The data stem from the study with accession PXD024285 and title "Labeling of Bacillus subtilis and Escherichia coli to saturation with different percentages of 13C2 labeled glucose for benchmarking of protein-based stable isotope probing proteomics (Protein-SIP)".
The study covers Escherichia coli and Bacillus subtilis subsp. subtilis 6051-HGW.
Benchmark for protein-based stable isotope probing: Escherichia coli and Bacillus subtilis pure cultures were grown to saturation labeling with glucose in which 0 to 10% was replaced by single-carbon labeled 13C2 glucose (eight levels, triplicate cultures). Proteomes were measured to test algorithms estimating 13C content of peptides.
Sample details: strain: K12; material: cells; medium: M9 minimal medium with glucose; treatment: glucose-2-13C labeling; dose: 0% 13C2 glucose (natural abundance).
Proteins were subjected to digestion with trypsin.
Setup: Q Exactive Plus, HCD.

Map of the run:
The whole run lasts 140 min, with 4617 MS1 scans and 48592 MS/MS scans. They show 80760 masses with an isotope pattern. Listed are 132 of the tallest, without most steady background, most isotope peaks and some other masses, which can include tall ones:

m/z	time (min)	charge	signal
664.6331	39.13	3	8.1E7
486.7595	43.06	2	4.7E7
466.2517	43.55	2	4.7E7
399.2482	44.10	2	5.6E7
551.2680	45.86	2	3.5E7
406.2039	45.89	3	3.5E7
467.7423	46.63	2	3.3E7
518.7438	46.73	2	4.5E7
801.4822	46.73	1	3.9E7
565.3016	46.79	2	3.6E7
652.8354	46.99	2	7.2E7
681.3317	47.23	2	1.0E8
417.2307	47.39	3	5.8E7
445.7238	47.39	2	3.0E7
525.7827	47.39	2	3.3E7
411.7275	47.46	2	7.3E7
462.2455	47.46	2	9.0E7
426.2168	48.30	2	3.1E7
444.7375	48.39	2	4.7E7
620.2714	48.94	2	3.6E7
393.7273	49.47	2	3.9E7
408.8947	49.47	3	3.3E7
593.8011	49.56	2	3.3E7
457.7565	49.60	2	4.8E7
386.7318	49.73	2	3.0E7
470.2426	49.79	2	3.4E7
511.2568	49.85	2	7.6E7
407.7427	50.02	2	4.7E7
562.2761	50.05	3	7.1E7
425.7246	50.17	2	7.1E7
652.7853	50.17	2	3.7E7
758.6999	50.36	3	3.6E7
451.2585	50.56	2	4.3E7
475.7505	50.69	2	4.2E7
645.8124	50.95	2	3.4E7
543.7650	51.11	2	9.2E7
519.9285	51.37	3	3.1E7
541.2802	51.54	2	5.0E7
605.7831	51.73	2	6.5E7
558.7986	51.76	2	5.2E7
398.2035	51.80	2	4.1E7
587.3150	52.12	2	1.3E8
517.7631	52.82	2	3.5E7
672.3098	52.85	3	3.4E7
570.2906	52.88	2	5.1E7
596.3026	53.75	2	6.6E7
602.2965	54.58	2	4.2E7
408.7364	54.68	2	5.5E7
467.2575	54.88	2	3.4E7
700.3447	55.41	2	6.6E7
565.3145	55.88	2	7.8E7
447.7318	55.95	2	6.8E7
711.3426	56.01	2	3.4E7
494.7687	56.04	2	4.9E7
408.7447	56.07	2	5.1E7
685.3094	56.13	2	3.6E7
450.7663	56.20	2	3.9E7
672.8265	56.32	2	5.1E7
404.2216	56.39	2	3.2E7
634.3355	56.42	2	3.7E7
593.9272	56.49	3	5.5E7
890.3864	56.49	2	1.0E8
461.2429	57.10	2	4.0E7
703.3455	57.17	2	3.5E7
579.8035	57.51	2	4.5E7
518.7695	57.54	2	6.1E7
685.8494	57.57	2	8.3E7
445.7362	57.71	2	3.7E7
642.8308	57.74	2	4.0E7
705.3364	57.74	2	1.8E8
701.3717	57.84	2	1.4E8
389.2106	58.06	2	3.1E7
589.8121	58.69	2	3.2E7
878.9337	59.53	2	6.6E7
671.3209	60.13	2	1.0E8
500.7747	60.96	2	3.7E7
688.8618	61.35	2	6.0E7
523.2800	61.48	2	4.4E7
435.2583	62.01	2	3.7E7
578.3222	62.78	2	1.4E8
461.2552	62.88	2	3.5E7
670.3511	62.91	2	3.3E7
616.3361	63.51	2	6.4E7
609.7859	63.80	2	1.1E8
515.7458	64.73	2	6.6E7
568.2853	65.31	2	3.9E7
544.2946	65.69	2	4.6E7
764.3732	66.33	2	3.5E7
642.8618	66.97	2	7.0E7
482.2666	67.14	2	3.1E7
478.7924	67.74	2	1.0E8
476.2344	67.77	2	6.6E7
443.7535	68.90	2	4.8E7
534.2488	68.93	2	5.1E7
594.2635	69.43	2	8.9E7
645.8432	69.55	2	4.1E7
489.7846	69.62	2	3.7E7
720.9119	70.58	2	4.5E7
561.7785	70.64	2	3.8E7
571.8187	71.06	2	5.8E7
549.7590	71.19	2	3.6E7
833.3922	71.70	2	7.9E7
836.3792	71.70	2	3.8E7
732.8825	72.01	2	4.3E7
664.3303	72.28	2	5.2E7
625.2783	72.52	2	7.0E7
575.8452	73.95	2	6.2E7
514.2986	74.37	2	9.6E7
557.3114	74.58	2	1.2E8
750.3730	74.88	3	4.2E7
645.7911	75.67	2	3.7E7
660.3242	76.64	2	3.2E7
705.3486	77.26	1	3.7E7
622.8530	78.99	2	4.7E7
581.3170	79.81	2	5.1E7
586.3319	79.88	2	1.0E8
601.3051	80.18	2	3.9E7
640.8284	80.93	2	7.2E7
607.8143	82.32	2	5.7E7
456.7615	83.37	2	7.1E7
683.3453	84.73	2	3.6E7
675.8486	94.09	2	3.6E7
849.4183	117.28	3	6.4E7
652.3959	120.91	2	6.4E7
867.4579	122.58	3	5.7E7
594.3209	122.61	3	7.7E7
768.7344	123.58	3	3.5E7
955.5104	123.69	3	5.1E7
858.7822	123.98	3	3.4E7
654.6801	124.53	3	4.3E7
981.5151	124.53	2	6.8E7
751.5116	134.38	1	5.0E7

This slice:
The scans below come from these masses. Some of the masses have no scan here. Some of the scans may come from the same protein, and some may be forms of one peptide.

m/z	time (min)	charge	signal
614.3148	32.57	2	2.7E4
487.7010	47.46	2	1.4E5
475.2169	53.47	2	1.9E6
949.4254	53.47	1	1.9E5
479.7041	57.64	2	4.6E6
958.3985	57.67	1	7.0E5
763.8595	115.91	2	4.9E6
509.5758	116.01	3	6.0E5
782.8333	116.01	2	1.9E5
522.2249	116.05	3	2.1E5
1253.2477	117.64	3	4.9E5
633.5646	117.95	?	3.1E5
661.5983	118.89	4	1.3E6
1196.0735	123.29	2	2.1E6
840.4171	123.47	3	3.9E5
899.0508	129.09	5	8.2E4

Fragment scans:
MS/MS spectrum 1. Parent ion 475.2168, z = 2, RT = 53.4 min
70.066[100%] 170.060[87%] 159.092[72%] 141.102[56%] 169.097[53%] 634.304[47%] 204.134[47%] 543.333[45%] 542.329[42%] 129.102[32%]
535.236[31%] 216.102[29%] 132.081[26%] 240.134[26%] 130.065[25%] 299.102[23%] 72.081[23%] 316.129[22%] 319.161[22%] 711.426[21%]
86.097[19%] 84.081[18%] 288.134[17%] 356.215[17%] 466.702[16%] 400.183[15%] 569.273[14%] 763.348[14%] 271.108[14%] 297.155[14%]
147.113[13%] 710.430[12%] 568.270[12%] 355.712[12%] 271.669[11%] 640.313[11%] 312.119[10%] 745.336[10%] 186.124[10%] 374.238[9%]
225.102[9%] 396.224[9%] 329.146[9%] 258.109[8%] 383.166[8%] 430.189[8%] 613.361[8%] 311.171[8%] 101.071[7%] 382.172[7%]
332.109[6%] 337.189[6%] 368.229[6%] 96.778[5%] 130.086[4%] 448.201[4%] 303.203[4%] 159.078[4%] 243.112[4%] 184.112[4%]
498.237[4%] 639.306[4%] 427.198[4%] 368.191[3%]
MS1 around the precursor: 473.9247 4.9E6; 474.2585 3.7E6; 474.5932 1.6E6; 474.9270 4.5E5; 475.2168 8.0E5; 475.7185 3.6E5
What it could be:
1. WEVSEDGK 99%
From: Dipeptide-binding protein (dppA, P23847)
Assignments:
147.113 → y1+
204.134 → y2+
319.161 → y3+
448.201 → y4+
535.236 → y5+
634.304 → y6+
763.348 → y7+
316.129 → b2+
129.102 → y1-H2O+
130.086 → y1-NH3+
186.124 → y2-H2O+
430.189 → y4-H2O+
745.336 → y7-H2O+
288.134 → a2+
466.702 → p-NH3++
332.109 → internal SED
72.081 → imm(V)
84.081 → imm(K-NH3)
159.092 → imm(W)
Another precursor seems to contribute: QEAAPAAAPAPAAGVK/3 at m/z 473.92, with b2+ 258.109, y3+ 303.203, b3+ 329.146, y4+ 374.238, b4+ 400.183, y6+ 542.329, b6+ 568.270, b7+ 639.306

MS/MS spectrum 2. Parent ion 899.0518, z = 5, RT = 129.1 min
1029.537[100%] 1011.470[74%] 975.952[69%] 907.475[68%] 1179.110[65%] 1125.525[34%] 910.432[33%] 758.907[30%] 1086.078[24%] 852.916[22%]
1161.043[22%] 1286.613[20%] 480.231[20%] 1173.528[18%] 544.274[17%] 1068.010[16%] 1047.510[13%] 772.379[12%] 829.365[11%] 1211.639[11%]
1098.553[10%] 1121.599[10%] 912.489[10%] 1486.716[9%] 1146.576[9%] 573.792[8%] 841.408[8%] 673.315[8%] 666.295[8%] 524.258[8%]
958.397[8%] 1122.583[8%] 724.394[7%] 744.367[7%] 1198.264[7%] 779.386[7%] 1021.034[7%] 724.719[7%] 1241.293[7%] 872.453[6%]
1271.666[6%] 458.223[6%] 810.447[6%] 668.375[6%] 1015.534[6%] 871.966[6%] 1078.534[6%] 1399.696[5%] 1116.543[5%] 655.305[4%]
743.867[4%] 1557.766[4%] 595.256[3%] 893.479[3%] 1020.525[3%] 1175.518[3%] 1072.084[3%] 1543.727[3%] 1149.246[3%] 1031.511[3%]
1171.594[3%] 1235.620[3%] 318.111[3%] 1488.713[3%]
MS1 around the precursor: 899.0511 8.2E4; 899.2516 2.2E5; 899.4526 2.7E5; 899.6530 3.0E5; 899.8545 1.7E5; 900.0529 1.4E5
What it could be:
1. KVDDNTVQFVLTRPEAPFLADLAMDFASILSKEYADAMMK 99%
From: Dipeptide-binding protein (dppA, P23847)
Assignments:
480.231 → y4+
595.256 → y5+
666.295 → y6+
829.365 → y7+
958.397 → y8+
1173.528 → y10+
1286.613 → y11+
1399.696 → y12+
1486.716 → y13+
743.867 → y13++
1557.766 → y14+
779.386 → y14++
852.916 → y15++
910.432 → y16++
975.952 → y17++
1011.470 → y18++
1068.010 → y19++
1125.525 → y20++
1161.043 → y21++
458.223 → b4+
673.315 → b6+
772.379 → b7+
1047.510 → b9+
524.258 → b9++
1146.576 → b10+
573.792 → b10++
758.907 → b13++
907.475 → b16++
1029.537 → b18++
1086.078 → b19++
724.394 → b19+++
1121.599 → b20++
1179.110 → b21++
1031.511 → b28+++
655.305 → b6-H2O+
1020.525 → b18-H2O++
318.111 → internal AMD
544.274 → internal PFLAD
1021.034 → b18-H2O++ isotope

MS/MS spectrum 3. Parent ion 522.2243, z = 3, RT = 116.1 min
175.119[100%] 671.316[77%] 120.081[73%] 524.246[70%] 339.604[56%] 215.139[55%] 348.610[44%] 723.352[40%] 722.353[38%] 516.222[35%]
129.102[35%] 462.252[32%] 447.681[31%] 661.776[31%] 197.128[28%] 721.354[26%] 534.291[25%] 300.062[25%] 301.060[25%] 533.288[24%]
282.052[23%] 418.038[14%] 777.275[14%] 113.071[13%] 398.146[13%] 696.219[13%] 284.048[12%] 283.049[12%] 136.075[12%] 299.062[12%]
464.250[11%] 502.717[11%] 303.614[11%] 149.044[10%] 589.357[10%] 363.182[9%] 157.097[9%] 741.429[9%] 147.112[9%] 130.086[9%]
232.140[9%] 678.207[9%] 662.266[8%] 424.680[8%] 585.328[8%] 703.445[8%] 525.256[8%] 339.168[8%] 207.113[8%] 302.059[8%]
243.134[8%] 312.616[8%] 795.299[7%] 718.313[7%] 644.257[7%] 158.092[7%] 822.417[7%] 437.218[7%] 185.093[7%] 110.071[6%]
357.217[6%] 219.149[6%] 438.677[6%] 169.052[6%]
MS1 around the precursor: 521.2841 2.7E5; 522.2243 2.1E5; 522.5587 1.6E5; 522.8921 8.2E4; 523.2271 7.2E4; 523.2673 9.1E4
What it could be:
1. ELNADDVVFSFDR with a calcium ion in place of two protons (+37.947 Da) (unlocalised) 90%
From: Dipeptide-binding protein (dppA, P23847)
Assignments:
175.119 → y1+
437.218 → y3+
524.246 → y4+
671.316 → y5+
661.776 → y11++
718.313 → y12++
243.134 → b2+
696.219 → b6+
158.092 → y1-NH3+
339.168 → b3-H2O+
678.207 → b6-H2O+
777.275 → b7-H2O+
215.139 → a2+
516.222 → p-H2O+++
120.081 → imm(F)

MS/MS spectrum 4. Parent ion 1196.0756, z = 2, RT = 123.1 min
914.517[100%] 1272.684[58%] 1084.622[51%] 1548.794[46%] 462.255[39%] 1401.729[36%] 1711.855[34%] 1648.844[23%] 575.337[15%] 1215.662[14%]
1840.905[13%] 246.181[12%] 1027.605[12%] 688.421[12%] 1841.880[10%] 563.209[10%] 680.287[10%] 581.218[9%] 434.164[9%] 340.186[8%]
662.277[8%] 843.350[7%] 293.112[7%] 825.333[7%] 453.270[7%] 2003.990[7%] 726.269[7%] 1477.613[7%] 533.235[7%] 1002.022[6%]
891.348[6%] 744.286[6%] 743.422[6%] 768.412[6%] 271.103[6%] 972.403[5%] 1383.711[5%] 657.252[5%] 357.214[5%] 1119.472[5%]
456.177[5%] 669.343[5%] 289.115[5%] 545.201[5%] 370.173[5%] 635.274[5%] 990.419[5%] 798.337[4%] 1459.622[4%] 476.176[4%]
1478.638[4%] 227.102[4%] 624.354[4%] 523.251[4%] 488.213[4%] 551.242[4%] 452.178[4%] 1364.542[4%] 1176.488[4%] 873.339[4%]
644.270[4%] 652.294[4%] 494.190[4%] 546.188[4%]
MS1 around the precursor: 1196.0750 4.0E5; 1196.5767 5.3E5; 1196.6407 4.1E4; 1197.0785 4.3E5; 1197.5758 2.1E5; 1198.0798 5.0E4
What it could be:
1. VSGGSYEYFEGMGLPELISEVK 99%
From: Dipeptide-binding protein (dppA, P23847)
Assignments:
246.181 → y2+
462.255 → y4+
575.337 → y5+
688.421 → y6+
914.517 → y8+
1027.605 → y9+
1084.622 → y10+
1215.662 → y11+
1272.684 → y12+
1401.729 → y13+
1548.794 → y14+
1711.855 → y15+
1840.905 → y16+
551.242 → b6+
680.287 → b7+
843.350 → b8+
990.419 → b9+
1119.472 → b10+
1176.488 → b11+
1364.542 → b13+
357.214 → y3-H2O+
1383.711 → y13-H2O+
370.173 → b5-H2O+
533.235 → b6-H2O+
662.277 → b7-H2O+
825.333 → b8-H2O+
972.403 → b9-H2O+
1459.622 → b14-H2O+
523.251 → a6+
652.294 → a7+
227.102 → internal PE
289.115 → internal SGGS
293.112 → internal YE
340.186 → internal LPE
453.270 → internal LPEL
456.177 → internal YEY
669.343 → internal PELISE

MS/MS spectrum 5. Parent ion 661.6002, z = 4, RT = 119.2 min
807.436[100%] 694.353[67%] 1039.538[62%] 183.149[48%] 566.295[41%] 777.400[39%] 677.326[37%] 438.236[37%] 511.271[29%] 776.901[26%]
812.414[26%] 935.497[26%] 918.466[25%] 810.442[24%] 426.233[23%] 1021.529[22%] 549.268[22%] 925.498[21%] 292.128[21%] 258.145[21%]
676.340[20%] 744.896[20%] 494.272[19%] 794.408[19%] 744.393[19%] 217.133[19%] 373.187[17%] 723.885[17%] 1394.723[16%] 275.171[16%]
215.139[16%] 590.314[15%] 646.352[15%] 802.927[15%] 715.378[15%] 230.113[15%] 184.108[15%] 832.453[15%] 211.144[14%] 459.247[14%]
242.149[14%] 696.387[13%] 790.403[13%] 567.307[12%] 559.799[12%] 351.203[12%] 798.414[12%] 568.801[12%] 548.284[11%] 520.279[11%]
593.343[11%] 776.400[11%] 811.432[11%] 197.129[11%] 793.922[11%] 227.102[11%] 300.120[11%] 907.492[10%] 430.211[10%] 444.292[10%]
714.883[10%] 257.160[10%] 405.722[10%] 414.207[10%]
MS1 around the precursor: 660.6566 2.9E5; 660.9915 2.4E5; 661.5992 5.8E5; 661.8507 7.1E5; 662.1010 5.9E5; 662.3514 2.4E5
What it could be:
1. AGTPEKLDLNPIGTGPFQLQQYQK 99%
From: Dipeptide-binding protein (dppA, P23847)
Assignments:
275.171 → y2+
438.236 → y3+
566.295 → y4+
694.353 → y5+
807.436 → y6+
935.497 → y7+
590.314 → y9++
1394.723 → y12+
802.927 → y14++
230.113 → b3+
812.414 → b8+
925.498 → b9+
1039.538 → b10+
520.279 → b10++
568.801 → b11++
257.160 → y2-H2O+
258.145 → y2-NH3+
548.284 → y4-H2O+
549.268 → y4-NH3+
677.326 → y5-NH3+
790.403 → y6-NH3+
918.466 → y7-NH3+
793.922 → y14-H2O++
794.408 → b8-H2O+
907.492 → b9-H2O+
1021.529 → b10-H2O+
511.271 → b10-H2O++
559.799 → b11-H2O++
723.885 → b15-H2O++
183.149 → internal PI-CO
211.144 → internal PI
227.102 → internal PE
242.149 → internal QL
292.128 → internal QY
373.187 → internal PFQ
426.233 → internal PIGTG
430.211 → internal GPFQ

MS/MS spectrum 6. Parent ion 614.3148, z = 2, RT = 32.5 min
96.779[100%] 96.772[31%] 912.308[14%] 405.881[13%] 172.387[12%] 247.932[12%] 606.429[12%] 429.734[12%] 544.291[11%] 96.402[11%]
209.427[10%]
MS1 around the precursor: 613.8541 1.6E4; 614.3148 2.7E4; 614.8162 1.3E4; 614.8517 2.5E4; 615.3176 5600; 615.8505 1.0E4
What it could be:
1. QKNAQNPYHK 60%
From: Dipeptide-binding protein (dppA, P23847), if the peptide is right
Assignments:
544.291 → y4+

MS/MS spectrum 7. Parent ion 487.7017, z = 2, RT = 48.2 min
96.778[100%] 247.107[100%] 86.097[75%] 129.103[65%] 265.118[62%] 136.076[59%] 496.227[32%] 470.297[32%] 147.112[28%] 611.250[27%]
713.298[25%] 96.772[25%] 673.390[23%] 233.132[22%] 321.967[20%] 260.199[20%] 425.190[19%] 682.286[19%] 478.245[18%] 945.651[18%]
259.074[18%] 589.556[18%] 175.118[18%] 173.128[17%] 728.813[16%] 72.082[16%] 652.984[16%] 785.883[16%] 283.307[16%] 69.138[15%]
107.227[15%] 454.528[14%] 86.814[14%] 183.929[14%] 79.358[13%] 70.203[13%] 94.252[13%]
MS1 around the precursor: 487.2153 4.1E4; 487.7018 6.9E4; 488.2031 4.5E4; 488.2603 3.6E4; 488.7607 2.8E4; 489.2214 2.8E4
What it could be:
1. EYADAMM[+15.9949]K 60%
2. EYADAM[+15.9949]MK 35%
The fragments leave the site open.
From: Dipeptide-binding protein (dppA, P23847)
Assignments (first sequence):
147.112 → y1+
425.190 → y3+
496.227 → y4+
611.250 → y5+
682.286 → y6+
129.103 → y1-H2O+
265.118 → a2+
136.076 → imm(Y)

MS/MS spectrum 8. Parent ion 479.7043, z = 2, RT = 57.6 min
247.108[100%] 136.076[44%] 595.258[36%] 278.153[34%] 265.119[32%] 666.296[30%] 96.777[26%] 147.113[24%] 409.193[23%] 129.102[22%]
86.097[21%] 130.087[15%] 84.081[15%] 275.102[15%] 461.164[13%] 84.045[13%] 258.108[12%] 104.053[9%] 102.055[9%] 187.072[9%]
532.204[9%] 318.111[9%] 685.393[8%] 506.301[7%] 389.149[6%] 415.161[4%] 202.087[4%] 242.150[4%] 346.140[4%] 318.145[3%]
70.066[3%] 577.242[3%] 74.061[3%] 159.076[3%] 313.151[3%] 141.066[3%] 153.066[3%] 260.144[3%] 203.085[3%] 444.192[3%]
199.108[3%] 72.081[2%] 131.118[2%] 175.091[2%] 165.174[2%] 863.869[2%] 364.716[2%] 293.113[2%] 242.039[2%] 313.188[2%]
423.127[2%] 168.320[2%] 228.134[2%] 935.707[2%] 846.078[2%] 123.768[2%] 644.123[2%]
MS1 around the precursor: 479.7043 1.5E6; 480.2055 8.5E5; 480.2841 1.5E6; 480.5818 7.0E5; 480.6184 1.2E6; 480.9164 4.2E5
What it could be:
1. EYADAMMK 99%
From: Dipeptide-binding protein (dppA, P23847)
Assignments:
147.113 → y1+
278.153 → y2+
409.193 → y3+
595.258 → y5+
666.296 → y6+
293.113 → b2+
129.102 → y1-H2O+
130.087 → y1-NH3+
260.144 → y2-H2O+
577.242 → y5-H2O+
275.102 → b2-H2O+
346.140 → b3-H2O+
461.164 → b4-H2O+
532.204 → b5-H2O+
102.055 → a1+
265.119 → a2+
159.076 → internal AD-CO
175.091 → internal AM-CO
187.072 → internal AD
203.085 → internal AM
258.108 → internal ADA
318.111 → internal DAM
389.149 → internal ADAM
84.045 → imm(E-H2O)
84.081 → imm(K-NH3)
104.053 → imm(M)
136.076 → imm(Y)

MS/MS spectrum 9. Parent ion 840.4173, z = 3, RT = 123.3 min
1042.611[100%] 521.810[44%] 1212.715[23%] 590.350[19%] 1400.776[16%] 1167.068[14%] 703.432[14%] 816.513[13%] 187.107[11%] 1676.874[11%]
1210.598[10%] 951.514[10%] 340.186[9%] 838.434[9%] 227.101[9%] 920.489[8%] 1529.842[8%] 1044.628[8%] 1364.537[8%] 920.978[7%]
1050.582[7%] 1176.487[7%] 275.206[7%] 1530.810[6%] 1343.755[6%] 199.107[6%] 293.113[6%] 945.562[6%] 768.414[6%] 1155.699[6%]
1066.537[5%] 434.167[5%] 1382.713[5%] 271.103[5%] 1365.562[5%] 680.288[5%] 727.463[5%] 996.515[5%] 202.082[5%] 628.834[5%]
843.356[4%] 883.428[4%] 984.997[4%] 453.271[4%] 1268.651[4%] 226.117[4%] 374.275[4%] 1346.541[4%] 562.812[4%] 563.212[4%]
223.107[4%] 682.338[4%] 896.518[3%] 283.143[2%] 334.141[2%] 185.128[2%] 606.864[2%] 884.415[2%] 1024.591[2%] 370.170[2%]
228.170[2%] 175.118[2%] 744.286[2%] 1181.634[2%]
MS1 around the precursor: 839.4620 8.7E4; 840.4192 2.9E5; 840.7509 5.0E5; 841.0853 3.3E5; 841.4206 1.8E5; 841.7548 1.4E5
Against scan 4, this peptide measures about 128.09 Da heavier. Shared peaks include scan 4's b7+, b8+, b11+ and b13+. Shifted by that mass: scan 4's y2+ to 374.275 (y3+ here), y4+ to 590.350 (y5+ here), y5+ to 703.432 (y6+ here), y6+ to 816.513 (y7+ here), y8+ to 1042.611 (y9+ here).
What it could be:
1. VSGGSYEYFEGMGLPELISEVKK 99%
From: Dipeptide-binding protein (dppA, P23847)
Assignments:
275.206 → y2+
374.275 → y3+
590.350 → y5+
703.432 → y6+
816.513 → y7+
945.562 → y8+
1042.611 → y9+
521.810 → y9++
1155.699 → y10+
1212.715 → y11+
606.864 → y11++
1343.755 → y12+
1400.776 → y13+
1529.842 → y14+
1676.874 → y15+
920.489 → y16++
984.997 → y17++
1066.537 → y18++
1167.068 → y21++
1210.598 → y22++
187.107 → b2+
680.288 → b7+
843.356 → b8+
1176.487 → b11+
1364.537 → b13+
1024.591 → y9-H2O+
226.117 → b3-H2O+
283.143 → b4-H2O+
370.170 → b5-H2O+
1346.541 → b13-H2O+
199.107 → internal PE-CO
202.082 → internal SGG
227.101 → internal PE
228.170 → internal VK
293.113 → internal YE
334.141 → internal FEG
340.186 → internal LPE
453.271 → internal LPEL
Another precursor seems to contribute: ALLNSMVIGVTEGFTK/2 at m/z 840.46, with b2+ 185.128, y6+ 682.338, y9+ 951.514, y10+ 1050.582, y12+ 1268.651

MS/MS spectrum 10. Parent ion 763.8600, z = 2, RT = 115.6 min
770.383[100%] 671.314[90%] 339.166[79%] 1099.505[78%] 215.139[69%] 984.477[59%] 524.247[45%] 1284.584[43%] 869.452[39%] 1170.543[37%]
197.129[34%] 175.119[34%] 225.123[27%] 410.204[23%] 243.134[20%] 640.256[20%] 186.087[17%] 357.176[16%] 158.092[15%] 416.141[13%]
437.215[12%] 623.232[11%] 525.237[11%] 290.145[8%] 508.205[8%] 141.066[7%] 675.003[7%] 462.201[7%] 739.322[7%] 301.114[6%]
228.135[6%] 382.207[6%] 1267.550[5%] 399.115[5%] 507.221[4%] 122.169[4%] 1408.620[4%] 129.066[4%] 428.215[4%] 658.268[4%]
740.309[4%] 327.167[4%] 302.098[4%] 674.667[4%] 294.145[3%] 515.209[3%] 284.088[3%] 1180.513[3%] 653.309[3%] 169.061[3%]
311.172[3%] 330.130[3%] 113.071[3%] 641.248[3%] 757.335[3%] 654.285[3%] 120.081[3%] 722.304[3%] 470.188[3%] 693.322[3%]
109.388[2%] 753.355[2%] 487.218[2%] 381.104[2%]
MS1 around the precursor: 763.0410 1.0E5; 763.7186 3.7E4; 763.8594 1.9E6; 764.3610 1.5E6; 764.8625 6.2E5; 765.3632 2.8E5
Against scan 3, this peptide measures about 37.95 Da lighter. Recurring here: scan 3's b2+, y1+, y3+, y4+ and y5+. Moved by the same mass: that scan's b6+ to 658.268.
What it could be:
1. ELNADDVVFSFDR 99%
From: Dipeptide-binding protein (dppA, P23847)
Assignments:
175.119 → y1+
290.145 → y2+
437.215 → y3+
524.247 → y4+
671.314 → y5+
770.383 → y6+
869.452 → y7+
984.477 → y8+
1099.505 → y9+
1170.543 → y10+
1284.584 → y11+
243.134 → b2+
357.176 → b3+
428.215 → b4+
658.268 → b6+
757.335 → b7+
158.092 → y1-NH3+
507.221 → y4-NH3+
653.309 → y5-H2O+
654.285 → y5-NH3+
753.355 → y6-NH3+
1267.550 → y11-NH3+
225.123 → b2-H2O+
339.166 → b3-H2O+
410.204 → b4-H2O+
640.256 → b6-H2O+
739.322 → b7-H2O+
740.309 → b7-NH3+
215.139 → a2+
186.087 → internal NA
228.135 → internal LN
301.114 → internal NAD
302.098 → internal ADD
330.130 → internal DDV
416.141 → internal NADD
120.081 → imm(F)

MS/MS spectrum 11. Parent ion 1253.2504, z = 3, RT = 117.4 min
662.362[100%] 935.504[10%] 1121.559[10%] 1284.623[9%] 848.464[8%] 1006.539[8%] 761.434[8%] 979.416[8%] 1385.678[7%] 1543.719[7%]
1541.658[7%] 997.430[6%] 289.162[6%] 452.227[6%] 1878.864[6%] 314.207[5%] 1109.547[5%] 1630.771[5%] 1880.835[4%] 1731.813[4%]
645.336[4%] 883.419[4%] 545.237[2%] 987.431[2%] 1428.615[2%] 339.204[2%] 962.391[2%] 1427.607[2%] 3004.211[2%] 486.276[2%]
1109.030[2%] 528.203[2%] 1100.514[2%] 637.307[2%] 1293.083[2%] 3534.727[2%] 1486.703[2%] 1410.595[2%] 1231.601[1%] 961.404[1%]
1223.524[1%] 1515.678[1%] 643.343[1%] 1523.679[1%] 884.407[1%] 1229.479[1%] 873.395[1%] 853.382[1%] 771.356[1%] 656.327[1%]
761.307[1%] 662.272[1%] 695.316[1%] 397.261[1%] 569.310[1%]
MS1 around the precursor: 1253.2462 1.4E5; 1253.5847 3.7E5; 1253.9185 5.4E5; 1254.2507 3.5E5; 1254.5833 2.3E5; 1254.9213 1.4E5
What it could be:
1. TLVYC[+57.0215]SEGSPEGFNPQLFTSGTTYDASSVPLYNR 99%
From: Dipeptide-binding protein (dppA, P23847)
Assignments:
289.162 → y2+
452.227 → y3+
662.362 → y5+
761.434 → y6+
848.464 → y7+
935.504 → y8+
1006.539 → y9+
1121.559 → y10+
1284.623 → y11+
1385.678 → y12+
1486.703 → y13+
1543.719 → y14+
1630.771 → y15+
1731.813 → y16+
1878.864 → y17+
1109.030 → y20++
314.207 → b3+
637.307 → b5+
853.382 → b7+
997.430 → b9+
1223.524 → b11+
1427.607 → b13+
1541.658 → b14+
645.336 → y5-NH3+
1100.514 → y20-NH3++
979.416 → b9-H2O+
339.204 → internal PQL
545.237 → internal PEGFN
1428.615 → b13+ isotope

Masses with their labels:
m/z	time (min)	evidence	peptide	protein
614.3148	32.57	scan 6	QKNAQNPYHK (uncertain)	dppA, if the peptide is right
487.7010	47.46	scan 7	EYADAMM[+15.9949]K (site uncertain)	dppA
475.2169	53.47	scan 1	WEVSEDGK	dppA
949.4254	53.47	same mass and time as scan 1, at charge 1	WEVSEDGK	dppA
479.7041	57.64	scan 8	EYADAMMK	dppA
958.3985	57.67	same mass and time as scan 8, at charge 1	EYADAMMK	dppA
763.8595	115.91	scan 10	ELNADDVVFSFDR	dppA
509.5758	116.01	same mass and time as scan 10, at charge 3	ELNADDVVFSFDR	dppA
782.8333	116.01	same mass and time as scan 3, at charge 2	ELNADDVVFSFDR with a calcium ion in place of two protons (+37.947 Da) (unlocalised)	dppA
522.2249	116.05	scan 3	ELNADDVVFSFDR with a calcium ion in place of two protons (+37.947 Da) (unlocalised)	dppA
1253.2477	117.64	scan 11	TLVYC[+57.0215]SEGSPEGFNPQLFTSGTTYDASSVPLYNR	dppA
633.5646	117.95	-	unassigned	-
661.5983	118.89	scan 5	AGTPEKLDLNPIGTGPFQLQQYQK	dppA
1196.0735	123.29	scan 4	VSGGSYEYFEGMGLPELISEVK	dppA
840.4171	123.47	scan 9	VSGGSYEYFEGMGLPELISEVKK	dppA
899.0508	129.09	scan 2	KVDDNTVQFVLTRPEAPFLADLAMDFASILSKEYADAMMK	dppA

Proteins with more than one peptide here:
- Scans 1, 2, 3, 4, 5, 7, 8, 9, 10 and 11: 8 peptides of Dipeptide-binding protein (dppA, P23847). These scans cover residues 30-63, 82-89, 112-124 and 135-220 of its 535 residues. Scan 6 may belong here too.